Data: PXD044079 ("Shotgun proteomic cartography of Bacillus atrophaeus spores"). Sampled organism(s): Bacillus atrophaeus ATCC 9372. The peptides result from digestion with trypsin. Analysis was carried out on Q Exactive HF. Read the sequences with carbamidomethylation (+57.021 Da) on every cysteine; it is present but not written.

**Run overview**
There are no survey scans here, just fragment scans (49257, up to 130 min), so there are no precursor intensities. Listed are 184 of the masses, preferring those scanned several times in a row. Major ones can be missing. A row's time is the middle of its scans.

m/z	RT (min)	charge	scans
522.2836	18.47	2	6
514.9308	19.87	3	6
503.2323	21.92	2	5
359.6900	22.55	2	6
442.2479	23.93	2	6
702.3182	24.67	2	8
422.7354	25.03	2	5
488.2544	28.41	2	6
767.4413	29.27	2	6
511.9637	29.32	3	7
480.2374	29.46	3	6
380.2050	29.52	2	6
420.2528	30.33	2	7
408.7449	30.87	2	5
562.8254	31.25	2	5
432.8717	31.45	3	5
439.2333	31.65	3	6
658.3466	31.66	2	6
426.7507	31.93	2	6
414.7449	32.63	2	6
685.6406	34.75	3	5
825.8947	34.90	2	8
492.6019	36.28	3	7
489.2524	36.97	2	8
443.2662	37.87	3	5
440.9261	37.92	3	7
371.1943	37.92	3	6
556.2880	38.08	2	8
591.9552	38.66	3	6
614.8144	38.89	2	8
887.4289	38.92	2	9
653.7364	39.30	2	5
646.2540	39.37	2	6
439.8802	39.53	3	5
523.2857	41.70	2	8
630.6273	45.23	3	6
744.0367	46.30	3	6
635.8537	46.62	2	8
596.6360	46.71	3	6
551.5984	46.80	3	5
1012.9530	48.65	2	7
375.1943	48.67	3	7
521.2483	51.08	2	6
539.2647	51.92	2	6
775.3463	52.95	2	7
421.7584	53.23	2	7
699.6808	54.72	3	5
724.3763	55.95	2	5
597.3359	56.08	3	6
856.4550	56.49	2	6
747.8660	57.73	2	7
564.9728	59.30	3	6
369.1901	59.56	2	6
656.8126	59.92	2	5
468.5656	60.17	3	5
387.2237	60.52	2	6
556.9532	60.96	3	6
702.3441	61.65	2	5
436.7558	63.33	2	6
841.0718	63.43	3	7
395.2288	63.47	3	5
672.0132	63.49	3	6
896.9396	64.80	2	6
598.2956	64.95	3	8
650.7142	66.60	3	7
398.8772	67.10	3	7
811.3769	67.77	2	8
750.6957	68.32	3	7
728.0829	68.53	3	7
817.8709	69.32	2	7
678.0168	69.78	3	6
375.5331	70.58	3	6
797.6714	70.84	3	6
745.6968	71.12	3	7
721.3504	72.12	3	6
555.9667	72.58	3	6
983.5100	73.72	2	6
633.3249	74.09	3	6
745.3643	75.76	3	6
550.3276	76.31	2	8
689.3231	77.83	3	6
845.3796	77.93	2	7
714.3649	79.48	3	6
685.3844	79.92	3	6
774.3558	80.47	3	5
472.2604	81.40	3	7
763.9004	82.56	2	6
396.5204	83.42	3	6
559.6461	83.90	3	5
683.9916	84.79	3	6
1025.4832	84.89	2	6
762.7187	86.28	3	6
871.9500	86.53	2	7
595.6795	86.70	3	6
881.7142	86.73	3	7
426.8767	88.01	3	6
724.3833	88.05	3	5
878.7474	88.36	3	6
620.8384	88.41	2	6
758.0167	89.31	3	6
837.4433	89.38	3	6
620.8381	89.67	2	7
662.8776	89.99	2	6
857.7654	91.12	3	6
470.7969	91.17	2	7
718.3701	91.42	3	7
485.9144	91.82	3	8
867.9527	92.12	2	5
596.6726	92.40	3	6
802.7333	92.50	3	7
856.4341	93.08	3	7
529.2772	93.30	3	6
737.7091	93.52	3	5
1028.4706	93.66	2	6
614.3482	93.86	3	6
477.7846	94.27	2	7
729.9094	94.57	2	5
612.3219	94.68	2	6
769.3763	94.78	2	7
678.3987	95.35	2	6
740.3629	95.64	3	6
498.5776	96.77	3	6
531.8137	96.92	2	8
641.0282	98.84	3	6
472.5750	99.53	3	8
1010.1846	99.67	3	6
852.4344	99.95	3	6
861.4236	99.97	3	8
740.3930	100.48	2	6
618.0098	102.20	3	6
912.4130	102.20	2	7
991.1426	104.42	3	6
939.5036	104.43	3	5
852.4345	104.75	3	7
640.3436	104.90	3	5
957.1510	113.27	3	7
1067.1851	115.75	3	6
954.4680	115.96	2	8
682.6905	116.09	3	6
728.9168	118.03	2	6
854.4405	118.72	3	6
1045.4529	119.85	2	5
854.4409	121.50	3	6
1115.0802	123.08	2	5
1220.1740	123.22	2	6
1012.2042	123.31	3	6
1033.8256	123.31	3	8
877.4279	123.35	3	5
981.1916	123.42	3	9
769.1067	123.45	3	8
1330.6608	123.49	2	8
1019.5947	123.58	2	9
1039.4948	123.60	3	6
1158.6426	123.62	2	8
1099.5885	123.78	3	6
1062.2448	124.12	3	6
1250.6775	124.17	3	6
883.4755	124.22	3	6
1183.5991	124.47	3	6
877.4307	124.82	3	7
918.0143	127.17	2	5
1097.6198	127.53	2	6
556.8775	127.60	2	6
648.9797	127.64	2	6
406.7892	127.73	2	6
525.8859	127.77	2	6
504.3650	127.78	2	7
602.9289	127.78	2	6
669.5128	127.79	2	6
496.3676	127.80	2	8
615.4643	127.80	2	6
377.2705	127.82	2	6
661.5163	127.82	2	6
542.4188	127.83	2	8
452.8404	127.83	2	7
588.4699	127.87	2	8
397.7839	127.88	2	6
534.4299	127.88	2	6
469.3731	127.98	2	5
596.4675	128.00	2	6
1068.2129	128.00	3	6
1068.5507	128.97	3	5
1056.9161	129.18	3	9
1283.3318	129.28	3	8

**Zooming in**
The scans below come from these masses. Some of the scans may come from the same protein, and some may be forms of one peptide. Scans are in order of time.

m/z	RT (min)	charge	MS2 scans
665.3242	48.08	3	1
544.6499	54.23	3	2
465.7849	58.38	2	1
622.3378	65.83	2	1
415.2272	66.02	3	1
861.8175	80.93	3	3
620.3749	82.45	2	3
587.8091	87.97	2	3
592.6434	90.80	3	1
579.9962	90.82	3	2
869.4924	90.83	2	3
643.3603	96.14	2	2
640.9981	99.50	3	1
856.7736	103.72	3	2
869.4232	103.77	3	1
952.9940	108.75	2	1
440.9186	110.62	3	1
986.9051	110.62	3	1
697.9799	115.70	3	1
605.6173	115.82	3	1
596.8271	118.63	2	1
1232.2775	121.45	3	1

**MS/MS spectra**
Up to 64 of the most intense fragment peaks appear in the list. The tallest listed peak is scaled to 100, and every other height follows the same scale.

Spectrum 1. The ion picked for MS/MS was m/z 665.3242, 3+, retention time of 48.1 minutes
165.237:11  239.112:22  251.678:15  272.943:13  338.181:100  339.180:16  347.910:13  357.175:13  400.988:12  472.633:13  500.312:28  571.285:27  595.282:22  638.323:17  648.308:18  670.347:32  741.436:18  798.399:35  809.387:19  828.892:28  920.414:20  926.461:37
Call: DREGIVQQMQNNKDYR
ID confidence: probable
Protein: UDP-N-acetylenolpyruvoylglucosamine reductase (murB, A0ABM5LWC3)
Fragment matches: y2 = 338.181 | b5 = 571.285 | b6 = 670.347 | b7 = 798.399 | y6 = 809.387 | b14^2 = 828.892 | y7-NH3 = 920.414 | b8 = 926.461

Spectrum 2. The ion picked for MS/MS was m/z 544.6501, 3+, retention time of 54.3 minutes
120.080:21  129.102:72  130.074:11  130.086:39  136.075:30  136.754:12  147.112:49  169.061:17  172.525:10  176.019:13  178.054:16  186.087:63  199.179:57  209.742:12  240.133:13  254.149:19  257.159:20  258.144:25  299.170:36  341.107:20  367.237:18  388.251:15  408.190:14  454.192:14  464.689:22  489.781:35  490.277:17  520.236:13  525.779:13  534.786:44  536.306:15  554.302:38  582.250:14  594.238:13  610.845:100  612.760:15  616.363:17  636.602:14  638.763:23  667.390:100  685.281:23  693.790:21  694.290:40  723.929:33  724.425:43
Call: ANLLIESRPVLHNR
ID confidence: probable
Protein: Shikimate kinase (aroK, A0ABM5M4A4)
Fragment matches: b2-NH3 = 169.061 | b2 = 186.087 | b3 = 299.170 | y8^2 = 489.781 | y9^2 = 554.302 | y10^2 = 610.845 | y11^2 = 667.390 | y12^2 = 723.929 | y12^2 iso1 = 724.425

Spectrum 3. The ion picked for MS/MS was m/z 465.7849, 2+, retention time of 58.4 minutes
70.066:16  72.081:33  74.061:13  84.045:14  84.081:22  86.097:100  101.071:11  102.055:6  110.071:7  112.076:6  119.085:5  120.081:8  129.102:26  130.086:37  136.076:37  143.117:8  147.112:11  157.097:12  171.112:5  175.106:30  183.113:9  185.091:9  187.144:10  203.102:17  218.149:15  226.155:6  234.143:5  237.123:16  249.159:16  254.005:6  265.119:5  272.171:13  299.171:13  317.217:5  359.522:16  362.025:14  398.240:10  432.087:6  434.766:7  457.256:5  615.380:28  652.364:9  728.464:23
Call: TTIGQLVAK
ID confidence: secure
Protein: Shikimate kinase (aroK, A0ABM5M4A4)
Fragment matches: imm. V = 72.081 | a1 = 74.061 | imm. Q-NH3 = 84.045 | imm. K-NH3 = 84.081 | imm. L/I = 86.097 | imm. Q = 101.071 | y1-H2O = 129.102 | y1-NH3 = 130.086 | int IG-CO = 143.117 | y1 = 147.112 | int IG = 171.112 | a2 = 175.106 | b2-H2O = 185.091 | b2 = 203.102 | y2 = 218.149 | int IGQ = 299.171 | y3 = 317.217 | int GQLV = 398.240 | y6 = 615.380 | y7 = 728.464

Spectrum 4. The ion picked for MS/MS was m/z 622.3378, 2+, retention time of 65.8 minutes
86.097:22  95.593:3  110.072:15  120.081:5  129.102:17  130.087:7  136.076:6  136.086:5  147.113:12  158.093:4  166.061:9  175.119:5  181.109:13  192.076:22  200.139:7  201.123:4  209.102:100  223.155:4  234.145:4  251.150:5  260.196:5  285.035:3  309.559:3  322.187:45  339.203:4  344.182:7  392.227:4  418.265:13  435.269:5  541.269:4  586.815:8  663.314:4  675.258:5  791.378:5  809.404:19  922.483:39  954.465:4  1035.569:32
Call: AHILFEDGTIK
ID confidence: secure
Protein: UDP-N-acetylenolpyruvoylglucosamine reductase (murB, A0ABM5LWC3)
Fragment matches: imm. L/I = 86.097 | imm. H = 110.072 | imm. F = 120.081 | y1-H2O = 129.102 | y1-NH3 = 130.087 | y1 = 147.113 | a2 = 181.109 | b2 = 209.102 | int HI-CO = 223.155 | int HI = 251.150 | y2 = 260.196 | b3 = 322.187 | y4 = 418.265 | b4 = 435.269 | y10^2 = 586.815 | y7 = 809.404 | y8 = 922.483 | y9 = 1035.569

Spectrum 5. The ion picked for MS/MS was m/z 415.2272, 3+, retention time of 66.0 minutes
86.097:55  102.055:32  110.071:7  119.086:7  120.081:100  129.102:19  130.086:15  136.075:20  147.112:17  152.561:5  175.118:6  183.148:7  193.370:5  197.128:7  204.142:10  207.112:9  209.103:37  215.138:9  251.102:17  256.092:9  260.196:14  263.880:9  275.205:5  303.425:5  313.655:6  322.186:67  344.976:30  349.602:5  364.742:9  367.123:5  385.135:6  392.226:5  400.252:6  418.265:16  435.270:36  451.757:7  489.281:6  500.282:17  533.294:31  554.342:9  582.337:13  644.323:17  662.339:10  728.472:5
The same neutral mass as scan 4, at another charge and at about the same time. Recurring here: scan 4's b2, b3, b4, y1, y2 and y4.
Call: AHILFEDGTIK
ID confidence: secure
Protein: UDP-N-acetylenolpyruvoylglucosamine reductase (murB, A0ABM5LWC3)
Fragment matches: imm. L/I = 86.097 | imm. E = 102.055 | imm. H = 110.071 | imm. F = 120.081 | y1-H2O = 129.102 | y1-NH3 = 130.086 | y1 = 147.112 | int TI-H2O = 197.128 | b2 = 209.103 | int TI = 215.138 | y2 = 260.196 | b3 = 322.186 | y4-H2O = 400.252 | y4 = 418.265 | b4 = 435.270 | y5 = 533.294 | a5 = 554.342 | b5 = 582.337 | y6-H2O = 644.323 | y6 = 662.339

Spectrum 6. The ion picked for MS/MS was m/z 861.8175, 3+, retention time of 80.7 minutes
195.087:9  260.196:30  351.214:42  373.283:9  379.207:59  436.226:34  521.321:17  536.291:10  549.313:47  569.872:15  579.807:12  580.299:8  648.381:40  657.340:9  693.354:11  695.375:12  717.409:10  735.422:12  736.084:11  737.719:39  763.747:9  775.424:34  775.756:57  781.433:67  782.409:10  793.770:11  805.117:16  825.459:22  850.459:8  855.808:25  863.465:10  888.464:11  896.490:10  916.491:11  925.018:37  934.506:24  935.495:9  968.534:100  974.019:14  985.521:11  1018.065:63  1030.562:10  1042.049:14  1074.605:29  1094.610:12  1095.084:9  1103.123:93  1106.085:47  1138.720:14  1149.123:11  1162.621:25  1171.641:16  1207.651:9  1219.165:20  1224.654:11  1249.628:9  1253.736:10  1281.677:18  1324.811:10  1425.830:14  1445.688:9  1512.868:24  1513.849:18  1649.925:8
Call: GLAHGLVSGAAHSTADTVRPALQIIK
ID confidence: secure
Protein: Phosphate acetyltransferase (eutD, A0ABM5M2B2)
Fragment matches: int HG = 195.087 | y2 = 260.196 | a4 = 351.214 | y3 = 373.283 | b4 = 379.207 | b5 = 436.226 | a6 = 521.321 | b12^2 = 536.291 | b6 = 549.313 | y10^2 = 569.872 | b13^2 = 579.807 | b7 = 648.381 | b8-H2O = 717.409 | b8 = 735.422 | y23^3 = 781.433 | y24^3 = 805.117 | y15^2 = 825.459 | precursor-H2O^3 = 855.808 | b10 = 863.465 | y17^2 = 896.490 | b11-H2O = 916.491 | y18^2 = 925.018 | b11 = 934.506 | y19^2 = 968.534 | b21^2 = 985.521 | y20^2 = 1018.065 | b22^2 = 1042.049 | y21^2 = 1074.605 | y22-NH3^2 = 1094.610 | y22^2 = 1103.123 | b23^2 = 1106.085 | y10 = 1138.720 | b24^2 = 1162.621 | y23^2 = 1171.641 | b25^2 = 1219.165 | y11 = 1253.736 | y12 = 1324.811 | y13 = 1425.830 | b16 = 1445.688 | y14 = 1512.868 | y15 = 1649.925

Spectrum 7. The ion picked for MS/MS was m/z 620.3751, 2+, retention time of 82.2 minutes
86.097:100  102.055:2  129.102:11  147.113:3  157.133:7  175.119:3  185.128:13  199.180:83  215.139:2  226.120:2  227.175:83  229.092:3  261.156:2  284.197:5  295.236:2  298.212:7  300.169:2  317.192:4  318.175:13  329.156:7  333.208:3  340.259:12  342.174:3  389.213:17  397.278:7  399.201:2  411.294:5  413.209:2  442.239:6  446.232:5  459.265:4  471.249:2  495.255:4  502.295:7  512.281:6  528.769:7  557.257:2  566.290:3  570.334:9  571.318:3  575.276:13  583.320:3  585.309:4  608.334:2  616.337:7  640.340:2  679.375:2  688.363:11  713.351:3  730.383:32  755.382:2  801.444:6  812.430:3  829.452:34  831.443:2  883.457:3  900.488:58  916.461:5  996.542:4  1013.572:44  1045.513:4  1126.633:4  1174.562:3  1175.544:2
Call: ILIAVNNLAGNK
ID confidence: secure
Protein: Phosphate acetyltransferase (eutD, A0ABM5M2B2)
Fragment matches: imm. L/I = 86.097 | y1-H2O = 129.102 | y1 = 147.113 | int IA-CO = 157.133 | int IA = 185.128 | a2 = 199.180 | b2 = 227.175 | int NN = 229.092 | y2 = 261.156 | int IAV = 284.197 | int LIA = 298.212 | y3 = 318.175 | b3 = 340.259 | int NNL = 342.174 | y4 = 389.213 | int LIAV = 397.278 | int AVNN = 399.201 | b4 = 411.294 | y9-NH3^2 = 442.239 | y5 = 502.295 | y6 = 616.337 | y7-NH3 = 713.351 | y7 = 730.383 | y8-NH3 = 812.430 | y8 = 829.452 | y9-NH3 = 883.457 | y9 = 900.488 | y10-NH3 = 996.542 | y10 = 1013.572
Apparently also in the isolation window: RGDIKIEEDLIEEAAR (3+, m/z 619.66): y1 = 175.119 | y3 = 317.192 | b3 = 329.156 | y4 = 446.232 | b5 = 570.334 | y5 = 575.276 | y6 = 688.363 | y7 = 801.444 | y9 = 1045.513 | y10 = 1174.562

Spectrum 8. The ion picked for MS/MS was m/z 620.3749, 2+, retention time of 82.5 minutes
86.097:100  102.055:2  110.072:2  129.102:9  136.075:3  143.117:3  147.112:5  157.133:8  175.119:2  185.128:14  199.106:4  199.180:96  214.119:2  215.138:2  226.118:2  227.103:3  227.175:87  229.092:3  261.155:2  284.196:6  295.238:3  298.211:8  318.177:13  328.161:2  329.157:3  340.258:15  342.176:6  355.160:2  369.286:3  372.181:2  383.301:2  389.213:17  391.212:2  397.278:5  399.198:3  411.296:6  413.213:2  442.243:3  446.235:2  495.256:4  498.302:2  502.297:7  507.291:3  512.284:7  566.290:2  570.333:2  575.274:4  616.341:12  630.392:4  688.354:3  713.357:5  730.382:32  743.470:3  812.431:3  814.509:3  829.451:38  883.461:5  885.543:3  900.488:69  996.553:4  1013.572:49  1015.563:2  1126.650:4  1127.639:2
The same precursor as scan 7 and at about the same time. Recurring here: that scan's y3, y4, y5, y6, y7, y8, y9 and y10.
Call: ILIAVNNLAGNK
ID confidence: secure
Protein: Phosphate acetyltransferase (eutD, A0ABM5M2B2)
Fragment matches: imm. L/I = 86.097 | y1-H2O = 129.102 | y1 = 147.112 | int IA-CO = 157.133 | int IA = 185.128 | a2 = 199.180 | int VN = 214.119 | b2 = 227.175 | int NN = 229.092 | y2 = 261.155 | int IAV = 284.196 | int LIA = 298.211 | y3 = 318.177 | int VNN = 328.161 | b3 = 340.258 | int NNL = 342.176 | a4 = 383.301 | y4 = 389.213 | int LIAV = 397.278 | int AVNN = 399.198 | b4 = 411.296 | int NNLA = 413.213 | y5 = 502.297 | y10^2 = 507.291 | y6 = 616.341 | y7-NH3 = 713.357 | y7 = 730.382 | y8-NH3 = 812.431 | y8 = 829.451 | y9-NH3 = 883.461 | y9 = 900.488 | y10-NH3 = 996.553 | y10 = 1013.572 | y11 = 1126.650
Apparently also in the isolation window: RGDIKIEEDLIEEAAR (3+, m/z 619.66): y1 = 175.119 | b3 = 329.157 | b4 = 442.243 | y4 = 446.235 | b5 = 570.333 | y5 = 575.274

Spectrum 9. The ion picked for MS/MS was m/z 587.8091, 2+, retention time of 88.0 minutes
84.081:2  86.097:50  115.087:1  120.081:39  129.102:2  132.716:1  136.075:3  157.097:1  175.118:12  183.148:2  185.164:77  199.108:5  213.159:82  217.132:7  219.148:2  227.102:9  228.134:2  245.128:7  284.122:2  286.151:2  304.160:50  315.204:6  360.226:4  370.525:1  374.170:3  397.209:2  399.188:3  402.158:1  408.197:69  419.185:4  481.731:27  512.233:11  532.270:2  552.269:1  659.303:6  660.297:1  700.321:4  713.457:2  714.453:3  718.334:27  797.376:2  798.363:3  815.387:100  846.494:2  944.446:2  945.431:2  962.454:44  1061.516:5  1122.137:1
Call: IVFPEGLDER
ID confidence: secure
Protein: Phosphate acetyltransferase (eutD, A0ABM5M2B2)
Fragment matches: imm. L/I = 86.097 | imm. F = 120.081 | y1 = 175.118 | a2 = 185.164 | int PE-CO = 199.108 | b2 = 213.159 | int FP-CO = 217.132 | int PE = 227.102 | int FP = 245.128 | int PEG = 284.122 | y2-H2O = 286.151 | y2 = 304.160 | b3 = 360.226 | int FPE = 374.170 | int PEGL = 397.209 | y7-H2O^2 = 399.188 | y3-NH3 = 402.158 | y7^2 = 408.197 | y3 = 419.185 | y8^2 = 481.731 | int PEGLD = 512.233 | y4 = 532.270 | y6-H2O = 700.321 | y6 = 718.334 | y7-H2O = 797.376 | y7-NH3 = 798.363 | y7 = 815.387 | y8-H2O = 944.446 | y8-NH3 = 945.431 | y8 = 962.454 | y9 = 1061.516

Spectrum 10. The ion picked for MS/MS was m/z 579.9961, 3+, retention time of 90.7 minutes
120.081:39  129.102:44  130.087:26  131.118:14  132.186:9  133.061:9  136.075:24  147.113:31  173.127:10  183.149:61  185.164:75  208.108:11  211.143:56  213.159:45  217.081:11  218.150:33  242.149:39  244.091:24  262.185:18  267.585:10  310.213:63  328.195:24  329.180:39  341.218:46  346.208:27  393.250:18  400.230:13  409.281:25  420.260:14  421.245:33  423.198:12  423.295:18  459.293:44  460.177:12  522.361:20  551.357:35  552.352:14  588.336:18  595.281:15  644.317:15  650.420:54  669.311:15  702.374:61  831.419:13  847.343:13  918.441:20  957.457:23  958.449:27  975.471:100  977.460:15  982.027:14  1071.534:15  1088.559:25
Call: VLQPIVIGSENEIQAK
ID confidence: secure
Protein: Phosphate acetyltransferase (eutD, A0ABM5M2B2)
Fragment matches: y1-H2O = 129.102 | y1-NH3 = 130.087 | y1 = 147.113 | int PI-CO = 183.149 | a2 = 185.164 | int PI = 211.143 | b2 = 213.159 | int SE = 217.081 | y2 = 218.150 | int LQ = 242.149 | int EN = 244.091 | int PIV = 310.213 | y3-H2O = 328.195 | y3-NH3 = 329.180 | b3 = 341.218 | y3 = 346.208 | b4-H2O = 420.260 | b4-NH3 = 421.245 | int PIVI = 423.295 | y4 = 459.293 | b5 = 551.357 | y5 = 588.336 | b6 = 650.420 | y6 = 702.374 | y7 = 831.419 | y8 = 918.441 | y9-H2O = 957.457 | y9-NH3 = 958.449 | y9 = 975.471 | y10-NH3 = 1071.534 | y10 = 1088.559

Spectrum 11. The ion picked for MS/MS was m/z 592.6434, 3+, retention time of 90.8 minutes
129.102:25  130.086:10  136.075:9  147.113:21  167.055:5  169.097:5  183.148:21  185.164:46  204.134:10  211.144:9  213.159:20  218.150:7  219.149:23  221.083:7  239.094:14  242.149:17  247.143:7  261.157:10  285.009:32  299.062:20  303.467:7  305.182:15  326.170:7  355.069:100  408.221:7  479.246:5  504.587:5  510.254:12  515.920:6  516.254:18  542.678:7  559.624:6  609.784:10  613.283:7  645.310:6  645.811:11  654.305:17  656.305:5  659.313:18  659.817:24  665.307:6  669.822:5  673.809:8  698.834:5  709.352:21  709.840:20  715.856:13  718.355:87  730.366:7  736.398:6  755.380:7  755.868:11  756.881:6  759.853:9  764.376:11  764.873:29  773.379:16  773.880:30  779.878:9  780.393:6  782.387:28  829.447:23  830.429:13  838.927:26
Call: VLQPIVIGSENEIQAK and a calcium ion in place of two protons (+37.947 Da), position not fixed by the fragments
ID confidence: uncertain
Protein: Phosphate acetyltransferase (eutD, A0ABM5M2B2), if the peptide is right
Fragment matches: y1-H2O = 129.102 | y1-NH3 = 130.086 | y1 = 147.113 | a2 = 185.164 | b2 = 213.159 | y2 = 218.150 | y15^3 = 559.624 | y11^2 = 613.283 | y13-H2O^2 = 709.352 | y13-NH3^2 = 709.840 | y13^2 = 718.355 | y14-H2O^2 = 773.379 | y14-NH3^2 = 773.880 | y14^2 = 782.387 | y15^2 = 838.927

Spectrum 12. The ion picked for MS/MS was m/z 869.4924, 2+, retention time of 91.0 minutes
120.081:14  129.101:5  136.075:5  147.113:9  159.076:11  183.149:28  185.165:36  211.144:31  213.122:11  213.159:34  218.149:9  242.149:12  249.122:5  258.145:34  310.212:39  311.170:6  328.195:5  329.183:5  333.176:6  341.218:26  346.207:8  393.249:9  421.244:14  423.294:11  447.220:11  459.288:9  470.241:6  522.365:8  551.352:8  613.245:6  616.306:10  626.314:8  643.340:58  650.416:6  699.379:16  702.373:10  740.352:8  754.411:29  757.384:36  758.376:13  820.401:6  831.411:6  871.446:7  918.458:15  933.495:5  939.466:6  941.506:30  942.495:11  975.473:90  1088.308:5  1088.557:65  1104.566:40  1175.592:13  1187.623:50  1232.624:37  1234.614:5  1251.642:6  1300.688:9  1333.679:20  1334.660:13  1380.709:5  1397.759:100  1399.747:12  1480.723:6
The same neutral mass as scan 10, in a different charge state and at about the same time. Recurring here: scan 10's y2, y3, y4, y6, y7, y8, y9 and y10.
Call: VLQPIVIGSENEIQAK
ID confidence: secure
Protein: Phosphate acetyltransferase (eutD, A0ABM5M2B2)
Fragment matches: y1-H2O = 129.101 | y1 = 147.113 | int PI-CO = 183.149 | a2 = 185.165 | int PI = 211.144 | b2 = 213.159 | y2 = 218.149 | int LQ = 242.149 | int PIV = 310.212 | y3-H2O = 328.195 | y3-NH3 = 329.183 | b3 = 341.218 | y3 = 346.207 | b4-NH3 = 421.244 | int PIVI = 423.294 | y4 = 459.288 | b5 = 551.352 | b6 = 650.416 | y13^2 = 699.379 | y6 = 702.373 | y14-H2O^2 = 754.411 | y7 = 831.411 | y8 = 918.458 | y9 = 975.473 | y10 = 1088.557 | y11 = 1187.623 | y12 = 1300.688 | y13-NH3 = 1380.709 | y13 = 1397.759
Apparently also in the isolation window: TGVFTGAYAINPVNGEK (2+, m/z 869.44): b2 = 159.076 | b3 = 258.145 | y3 = 333.176 | y4 = 447.220 | y6 = 643.340 | y7 = 757.384 | y9 = 941.506 | y10 = 1104.566 | y11 = 1175.592 | y12 = 1232.624

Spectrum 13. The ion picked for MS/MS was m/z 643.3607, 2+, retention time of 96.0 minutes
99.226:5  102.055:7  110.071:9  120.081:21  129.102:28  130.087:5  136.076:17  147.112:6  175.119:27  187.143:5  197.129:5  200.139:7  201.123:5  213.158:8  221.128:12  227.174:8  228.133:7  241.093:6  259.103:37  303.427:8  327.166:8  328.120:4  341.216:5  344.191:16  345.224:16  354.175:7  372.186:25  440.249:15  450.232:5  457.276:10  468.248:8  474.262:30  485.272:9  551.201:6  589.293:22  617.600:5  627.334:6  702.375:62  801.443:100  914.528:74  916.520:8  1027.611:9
Call: GSNLLVLDEGIR
ID confidence: secure
Protein: UDP-N-acetylenolpyruvoylglucosamine reductase (murB, A0ABM5LWC3)
Fragment matches: imm. E = 102.055 | y1 = 175.119 | int NL-CO = 200.139 | int LV = 213.158 | int LL = 227.174 | int NL = 228.133 | b3-H2O = 241.093 | b3 = 259.103 | int NLL = 341.216 | a4 = 344.191 | y3 = 345.224 | b4-H2O = 354.175 | b4 = 372.186 | a5 = 457.276 | b5-NH3 = 468.248 | y4 = 474.262 | b5 = 485.272 | y5 = 589.293 | y6 = 702.375 | y7 = 801.443 | y8 = 914.528 | y9 = 1027.611

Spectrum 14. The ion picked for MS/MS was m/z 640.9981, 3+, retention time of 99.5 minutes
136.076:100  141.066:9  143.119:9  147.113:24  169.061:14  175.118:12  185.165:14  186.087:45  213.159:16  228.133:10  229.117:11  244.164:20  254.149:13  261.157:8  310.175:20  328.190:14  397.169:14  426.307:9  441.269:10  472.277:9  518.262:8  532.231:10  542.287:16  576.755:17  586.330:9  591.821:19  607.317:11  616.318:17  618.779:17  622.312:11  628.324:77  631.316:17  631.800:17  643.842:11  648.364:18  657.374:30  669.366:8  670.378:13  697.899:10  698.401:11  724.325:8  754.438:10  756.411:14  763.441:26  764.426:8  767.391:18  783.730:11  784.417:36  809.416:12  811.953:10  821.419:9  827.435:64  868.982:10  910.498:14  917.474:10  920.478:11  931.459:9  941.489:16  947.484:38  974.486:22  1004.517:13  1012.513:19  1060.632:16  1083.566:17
Call: KALLDENYFGTM(+15.99)LVYK
ID confidence: secure
Protein: Phosphate acetyltransferase (eutD, A0ABM5M2B2)
Fragment matches: imm. Y = 136.076 | y1 = 147.113 | y2 = 310.175 | b4 = 426.307 | y5 = 669.366 | b6 = 670.378 | b7-NH3 = 767.391 | b7 = 784.417 | y7-H2O = 809.416 | y7 = 827.435 | y8-CH4SO = 910.498 | b8 = 947.484 | y8 = 974.486

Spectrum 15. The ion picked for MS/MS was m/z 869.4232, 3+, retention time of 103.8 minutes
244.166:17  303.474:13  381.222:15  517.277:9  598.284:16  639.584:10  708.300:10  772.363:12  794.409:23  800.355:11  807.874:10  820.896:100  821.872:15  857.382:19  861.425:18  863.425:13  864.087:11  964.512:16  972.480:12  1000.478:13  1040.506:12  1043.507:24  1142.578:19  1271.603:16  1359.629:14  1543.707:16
Call: LGAGLDHLELNEDQVAVGGGYSVVR + a calcium ion in place of two protons (+37.947 Da) (site open)
ID confidence: uncertain
Protein: UDP-N-acetylenolpyruvoylglucosamine reductase (murB, A0ABM5LWC3), if the peptide is right
Fragment matches: b13^2 = 708.300 | y8 = 794.409 | b15^2 = 821.872 | b16^2 = 857.382 | precursor-H2O^3 = 863.425 | y10 = 964.512 | y19^2 = 1040.506

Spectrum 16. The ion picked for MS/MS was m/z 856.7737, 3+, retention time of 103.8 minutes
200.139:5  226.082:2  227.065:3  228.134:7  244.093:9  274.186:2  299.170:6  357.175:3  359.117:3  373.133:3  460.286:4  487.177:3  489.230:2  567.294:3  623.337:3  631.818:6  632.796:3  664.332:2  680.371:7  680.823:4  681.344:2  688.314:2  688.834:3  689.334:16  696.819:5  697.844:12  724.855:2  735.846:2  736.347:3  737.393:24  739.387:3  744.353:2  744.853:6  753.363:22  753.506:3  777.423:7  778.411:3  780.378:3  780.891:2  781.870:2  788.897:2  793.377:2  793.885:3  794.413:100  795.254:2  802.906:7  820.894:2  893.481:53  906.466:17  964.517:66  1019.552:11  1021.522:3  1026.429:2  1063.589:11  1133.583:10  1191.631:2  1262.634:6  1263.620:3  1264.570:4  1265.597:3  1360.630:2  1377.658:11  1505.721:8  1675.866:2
Call: LGAGLDHLELNEDQVAVGGGYSVVR
ID confidence: secure
Protein: UDP-N-acetylenolpyruvoylglucosamine reductase (murB, A0ABM5LWC3)
Fragment matches: int LN-CO = 200.139 | int NE-H2O = 226.082 | int LN = 228.134 | int NE = 244.093 | y2 = 274.186 | b4 = 299.170 | int ELN = 357.175 | int NED = 359.117 | int EDQ = 373.133 | y4 = 460.286 | int NEDQ = 487.177 | b11^2 = 567.294 | b12^2 = 631.818 | b7 = 664.332 | y6 = 680.371 | b13-NH3^2 = 680.823 | b13^2 = 689.334 | y7 = 737.393 | b14-H2O^2 = 744.353 | b14-NH3^2 = 744.853 | b14^2 = 753.363 | b8 = 777.423 | b15-H2O^2 = 793.885 | y8 = 794.413 | y9 = 893.481 | b9 = 906.466 | y10 = 964.517 | b10 = 1019.552 | y19^2 = 1021.522 | y11 = 1063.589 | b11 = 1133.583 | b12 = 1262.634 | b13-NH3 = 1360.630 | b13 = 1377.658 | b14 = 1505.721

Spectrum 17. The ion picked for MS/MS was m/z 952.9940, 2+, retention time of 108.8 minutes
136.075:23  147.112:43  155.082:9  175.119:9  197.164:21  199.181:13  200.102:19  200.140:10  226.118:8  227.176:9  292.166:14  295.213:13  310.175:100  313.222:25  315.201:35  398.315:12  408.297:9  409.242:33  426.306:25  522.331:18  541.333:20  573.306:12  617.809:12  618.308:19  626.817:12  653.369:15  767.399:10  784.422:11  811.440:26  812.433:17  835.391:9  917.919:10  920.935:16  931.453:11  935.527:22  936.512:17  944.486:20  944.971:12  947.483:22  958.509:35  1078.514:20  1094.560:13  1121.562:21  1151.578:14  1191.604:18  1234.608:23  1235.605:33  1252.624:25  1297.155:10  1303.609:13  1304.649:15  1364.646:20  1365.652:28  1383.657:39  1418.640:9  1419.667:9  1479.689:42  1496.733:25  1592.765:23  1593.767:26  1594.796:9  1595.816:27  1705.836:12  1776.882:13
Against scan 14, the neutral mass is about 16.00 Da lighter. Recurring here: scan 14's b4, b7, b8, y1 and y2. Shifted by that mass: that scan's y5 to 653.369, y7 to 811.440, y8 to 958.509.
Call: KALLDENYFGTMLVYK
ID confidence: secure
Protein: Phosphate acetyltransferase (eutD, A0ABM5M2B2)
Fragment matches: imm. Y = 136.075 | y1 = 147.112 | int LL-CO = 199.181 | b2 = 200.140 | int LL = 227.176 | y2-H2O = 292.166 | b3-H2O = 295.213 | y2 = 310.175 | b3 = 313.222 | a4 = 398.315 | b4-H2O = 408.297 | y3 = 409.242 | b4 = 426.306 | y4 = 522.331 | b5 = 541.333 | b11-H2O^2 = 617.809 | y10^2 = 618.308 | b11^2 = 626.817 | y5 = 653.369 | b7-NH3 = 767.399 | b7 = 784.422 | y7 = 811.440 | precursor-NH3^2 = 944.486 | b8 = 947.483 | y8 = 958.509 | b9 = 1094.560 | y9 = 1121.562 | b10 = 1151.578 | b11-H2O = 1234.608 | y10 = 1235.605 | b11 = 1252.624 | y11 = 1364.646 | b12-H2O = 1365.652 | b12 = 1383.657 | y12 = 1479.689 | b13 = 1496.733 | y13 = 1592.765 | y13 iso1 = 1593.767 | b14 = 1595.816 | y14 = 1705.836 | y15 = 1776.882

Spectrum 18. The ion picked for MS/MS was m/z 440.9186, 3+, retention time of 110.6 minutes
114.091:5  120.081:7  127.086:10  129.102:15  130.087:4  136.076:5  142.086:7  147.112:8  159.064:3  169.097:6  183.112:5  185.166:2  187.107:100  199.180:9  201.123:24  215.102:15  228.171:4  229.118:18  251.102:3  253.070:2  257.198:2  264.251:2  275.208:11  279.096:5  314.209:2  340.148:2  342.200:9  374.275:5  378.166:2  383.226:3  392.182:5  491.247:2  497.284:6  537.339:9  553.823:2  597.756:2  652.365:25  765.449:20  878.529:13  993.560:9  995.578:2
Call: DVLDLIDYVKK
ID confidence: secure
Protein: UDP-N-acetylenolpyruvoylglucosamine reductase (murB, A0ABM5LWC3)
Fragment matches: y1-H2O = 129.102 | y1-NH3 = 130.087 | imm. Y = 136.076 | y1 = 147.112 | a2 = 187.107 | int LD-CO = 201.123 | b2 = 215.102 | int VK = 228.171 | int LD = 229.118 | int DY-CO = 251.102 | y2-H2O = 257.198 | y2 = 275.208 | int DY = 279.096 | int LDL = 342.200 | y3 = 374.275 | int DYV = 378.166 | y6^2 = 383.226 | int IDY = 392.182 | int IDYV = 491.247 | y8^2 = 497.284 | y4 = 537.339 | y9^2 = 553.823 | y5 = 652.365 | y6 = 765.449 | y7 = 878.529 | y8 = 993.560

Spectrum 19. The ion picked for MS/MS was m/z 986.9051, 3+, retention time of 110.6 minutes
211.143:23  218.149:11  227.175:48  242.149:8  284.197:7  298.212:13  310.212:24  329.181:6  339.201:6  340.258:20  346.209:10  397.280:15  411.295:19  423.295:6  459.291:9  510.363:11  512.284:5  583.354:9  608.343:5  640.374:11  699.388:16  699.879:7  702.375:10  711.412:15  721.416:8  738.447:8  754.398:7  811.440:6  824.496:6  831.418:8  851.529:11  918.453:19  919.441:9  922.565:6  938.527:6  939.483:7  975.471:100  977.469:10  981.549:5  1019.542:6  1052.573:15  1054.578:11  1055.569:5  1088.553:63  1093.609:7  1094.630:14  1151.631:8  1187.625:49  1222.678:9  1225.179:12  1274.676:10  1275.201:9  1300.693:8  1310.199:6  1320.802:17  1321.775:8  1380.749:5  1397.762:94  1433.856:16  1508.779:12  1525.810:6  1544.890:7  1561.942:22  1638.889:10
Against scan 12, this peptide measures about 1220.72 Da heavier. The peaks in common include that scan's y7, y8, y9, y10, y11, y12, y13 and y13^2. Moved by the same mass: that scan's b2 to 1433.856 (b14 here), b3 to 1561.942 (b15 here).
Call: ILIAVNNLAGNKVLQPIVIGSENEIQAK
ID confidence: secure
Protein: Phosphate acetyltransferase (eutD, A0ABM5M2B2)
Fragment matches: int PI = 211.143 | y2 = 218.149 | b2 = 227.175 | int LQ = 242.149 | int IAV = 284.197 | int LIA = 298.212 | int PIV = 310.212 | y3-NH3 = 329.181 | int LQP = 339.201 | b3 = 340.258 | y3 = 346.209 | int LIAV = 397.280 | b4 = 411.295 | int PIVI = 423.295 | y4 = 459.291 | b5 = 510.363 | y13^2 = 699.388 | y6 = 702.375 | b7-NH3 = 721.416 | b7 = 738.447 | y14-H2O^2 = 754.398 | y15-NH3^2 = 811.440 | y7 = 831.418 | b8 = 851.529 | y8 = 918.453 | b9 = 922.565 | y9 = 975.471 | y18-H2O^2 = 981.549 | y20^2 = 1054.578 | y10 = 1088.553 | y11 = 1187.625 | y23^2 = 1225.179 | y12 = 1300.693 | b13 = 1320.802 | y13-NH3 = 1380.749 | y13 = 1397.762 | b14 = 1433.856 | y14-NH3 = 1508.779 | y14 = 1525.810 | b15-NH3 = 1544.890 | b15 = 1561.942 | y15 = 1638.889

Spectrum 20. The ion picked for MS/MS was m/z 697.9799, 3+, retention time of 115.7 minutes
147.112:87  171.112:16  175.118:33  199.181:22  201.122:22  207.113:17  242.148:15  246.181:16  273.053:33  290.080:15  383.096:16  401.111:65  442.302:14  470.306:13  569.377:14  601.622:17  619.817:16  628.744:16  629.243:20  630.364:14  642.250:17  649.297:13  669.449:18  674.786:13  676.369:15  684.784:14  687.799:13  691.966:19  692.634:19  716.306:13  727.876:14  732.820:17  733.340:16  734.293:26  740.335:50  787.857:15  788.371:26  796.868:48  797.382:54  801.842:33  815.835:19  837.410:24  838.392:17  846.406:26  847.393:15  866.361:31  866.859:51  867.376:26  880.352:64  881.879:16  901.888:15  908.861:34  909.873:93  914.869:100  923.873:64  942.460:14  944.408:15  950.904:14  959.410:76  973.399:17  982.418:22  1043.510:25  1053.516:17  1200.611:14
Call: unknown

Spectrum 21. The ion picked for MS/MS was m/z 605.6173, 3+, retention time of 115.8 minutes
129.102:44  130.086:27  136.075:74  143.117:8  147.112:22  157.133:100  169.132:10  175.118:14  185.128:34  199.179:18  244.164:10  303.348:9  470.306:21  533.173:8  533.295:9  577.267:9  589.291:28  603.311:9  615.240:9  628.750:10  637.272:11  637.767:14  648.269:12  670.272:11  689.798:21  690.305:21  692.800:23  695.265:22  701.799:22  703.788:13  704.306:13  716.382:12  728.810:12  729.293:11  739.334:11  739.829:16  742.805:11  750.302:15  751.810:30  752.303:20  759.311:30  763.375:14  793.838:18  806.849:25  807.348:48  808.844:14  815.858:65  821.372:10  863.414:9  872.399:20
Call: ALLDENYFGTMLVYK plus a calcium ion in place of two protons (+37.947 Da), site not determined
ID confidence: outside chance
Protein: Phosphate acetyltransferase (eutD, A0ABM5M2B2), if the peptide is right
Fragment matches: y1-H2O = 129.102 | y1-NH3 = 130.086 | imm. Y = 136.075 | y1 = 147.112 | a2 = 157.133 | b2 = 185.128 | y11-H2O^2 = 692.800 | y11^2 = 701.799 | y12-H2O^2 = 750.302 | y12^2 = 759.311 | y13-H2O^2 = 806.849 | y13-NH3^2 = 807.348 | y13^2 = 815.858 | y14^2 = 872.399

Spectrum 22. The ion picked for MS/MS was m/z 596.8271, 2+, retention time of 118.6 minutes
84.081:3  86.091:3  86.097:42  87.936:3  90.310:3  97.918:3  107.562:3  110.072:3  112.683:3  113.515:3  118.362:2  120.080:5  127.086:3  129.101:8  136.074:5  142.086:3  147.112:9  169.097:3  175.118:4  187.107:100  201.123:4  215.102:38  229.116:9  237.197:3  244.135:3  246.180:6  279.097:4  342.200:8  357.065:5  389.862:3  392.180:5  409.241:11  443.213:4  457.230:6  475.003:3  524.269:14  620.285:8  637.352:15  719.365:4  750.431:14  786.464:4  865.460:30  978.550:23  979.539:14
Compared with scan 18, the neutral mass is about 128.09 Da lighter. Shared peaks include scan 18's b2 and y1. Shifted by that mass: that scan's y3 to 246.180 (y2 here), y4 to 409.241 (y3 here), y5 to 524.269 (y4 here), y6 to 637.352 (y5 here), y7 to 750.431 (y6 here).
Call: DVLDLIDYVK
ID confidence: secure
Protein: UDP-N-acetylenolpyruvoylglucosamine reductase (murB, A0ABM5LWC3)
Fragment matches: imm. K-NH3 = 84.081 | imm. L/I = 86.097 | y1-H2O = 129.101 | imm. Y = 136.074 | y1 = 147.112 | a2 = 187.107 | int LD-CO = 201.123 | b2 = 215.102 | int LD = 229.116 | y2 = 246.180 | int DY = 279.097 | int LDL = 342.200 | int IDY = 392.180 | y3 = 409.241 | b4 = 443.213 | int DLID = 457.230 | y4 = 524.269 | y5 = 637.352 | y6 = 750.431 | y7 = 865.460 | y8 = 978.550

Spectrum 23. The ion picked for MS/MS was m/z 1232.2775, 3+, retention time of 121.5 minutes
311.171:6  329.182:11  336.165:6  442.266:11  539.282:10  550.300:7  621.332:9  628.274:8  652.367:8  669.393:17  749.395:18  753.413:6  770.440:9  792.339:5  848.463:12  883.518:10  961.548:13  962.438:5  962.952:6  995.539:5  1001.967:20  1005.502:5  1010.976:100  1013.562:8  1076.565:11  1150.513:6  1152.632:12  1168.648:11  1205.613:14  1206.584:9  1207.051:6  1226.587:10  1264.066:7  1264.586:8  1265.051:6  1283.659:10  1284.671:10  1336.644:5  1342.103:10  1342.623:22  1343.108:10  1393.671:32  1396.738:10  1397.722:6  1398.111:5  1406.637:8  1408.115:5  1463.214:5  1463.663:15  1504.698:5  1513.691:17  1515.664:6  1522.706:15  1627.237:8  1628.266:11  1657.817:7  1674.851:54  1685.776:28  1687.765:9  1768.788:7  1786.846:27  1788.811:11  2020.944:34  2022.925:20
Call: AKELNLTLEGVDIYDPHTYEGMEDLVQAFVER
ID confidence: probable
Protein: Phosphate acetyltransferase (eutD, A0ABM5M2B2)
Fragment matches: y5^2 = 311.171 | b3 = 329.182 | int PHT = 336.165 | b4 = 442.266 | b5-NH3 = 539.282 | y4 = 550.300 | y5 = 621.332 | int PHTYE = 628.274 | b6-NH3 = 652.367 | b6 = 669.393 | y6 = 749.395 | b7-NH3 = 753.413 | b7 = 770.440 | y7 = 848.463 | b8 = 883.518 | y8 = 961.548 | y16^2 = 962.438 | b9-NH3 = 995.539 | y17-H2O^2 = 1001.967 | b18^2 = 1005.502 | y17^2 = 1010.976 | y9 = 1076.565 | b11 = 1168.648 | y10 = 1205.613 | y20^2 = 1206.584 | precursor-NH3^3 = 1226.587 | y21^2 = 1264.066 | b12 = 1283.659 | b12 iso1 = 1284.671 | y11 = 1336.644 | y23^2 = 1342.103 | y12 = 1393.671 | y24-NH3^2 = 1398.111 | y24^2 = 1406.637 | y13-H2O = 1504.698 | y26^2 = 1513.691 | y13 = 1522.706 | b15-NH3 = 1657.817 | b15 = 1674.851 | y14 = 1685.776 | y15-H2O = 1768.788 | y15 = 1786.846 | y17 = 2020.944

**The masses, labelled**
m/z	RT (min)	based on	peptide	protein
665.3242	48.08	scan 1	DREGIVQQMQNNKDYR	murB
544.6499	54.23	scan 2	ANLLIESRPVLHNR	aroK
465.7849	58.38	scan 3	TTIGQLVAK	aroK
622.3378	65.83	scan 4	AHILFEDGTIK	murB
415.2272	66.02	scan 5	AHILFEDGTIK	murB
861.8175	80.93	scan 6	GLAHGLVSGAAHSTADTVRPALQIIK	eutD
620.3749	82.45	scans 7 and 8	ILIAVNNLAGNK	eutD
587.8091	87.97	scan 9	IVFPEGLDER	eutD
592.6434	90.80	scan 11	VLQPIVIGSENEIQAK, carrying a calcium ion in place of two protons (+37.947 Da) at an undetermined site (only a guess)	eutD, if the peptide is right
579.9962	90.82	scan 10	VLQPIVIGSENEIQAK	eutD
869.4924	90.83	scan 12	VLQPIVIGSENEIQAK	eutD
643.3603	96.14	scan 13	GSNLLVLDEGIR	murB
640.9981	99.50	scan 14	KALLDENYFGTM(+15.99)LVYK	eutD
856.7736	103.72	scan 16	LGAGLDHLELNEDQVAVGGGYSVVR	murB
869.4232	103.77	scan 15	LGAGLDHLELNEDQVAVGGGYSVVR + a calcium ion in place of two protons (+37.947 Da) (site open) (only a guess)	murB, if the peptide is right
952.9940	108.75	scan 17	KALLDENYFGTMLVYK	eutD
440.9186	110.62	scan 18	DVLDLIDYVKK	murB
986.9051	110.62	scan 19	ILIAVNNLAGNKVLQPIVIGSENEIQAK	eutD
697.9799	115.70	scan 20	unassigned	-
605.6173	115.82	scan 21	ALLDENYFGTMLVYK with a calcium ion in place of two protons (+37.947 Da); the site is not settled (only a guess)	eutD, if the peptide is right
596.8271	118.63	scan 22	DVLDLIDYVK	murB
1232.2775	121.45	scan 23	AKELNLTLEGVDIYDPHTYEGMEDLVQAFVER	eutD

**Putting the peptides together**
- Scans 1, 4, 5, 13, 16, 18 and 22: 6 peptides of UDP-N-acetylenolpyruvoylglucosamine reductase (murB, A0ABM5LWC3). These scans cover residues 66-77, 83-107, 152-162, 197-212 and 272-282 of its 303 residues. Scan 15 may belong here too.
- Scans 2 and 3: 2 peptides of Shikimate kinase (aroK, A0ABM5M4A4). These scans cover residues 25-33 and 122-135 of its 187 residues.
- Scans 6, 7, 8, 9, 10, 12, 14, 17, 19 and 23: 7 peptides of Phosphate acetyltransferase (eutD, A0ABM5M2B2). These scans cover residues 19-88 and 100-141 of its 323 residues. Scans 11 and 21 may belong here too.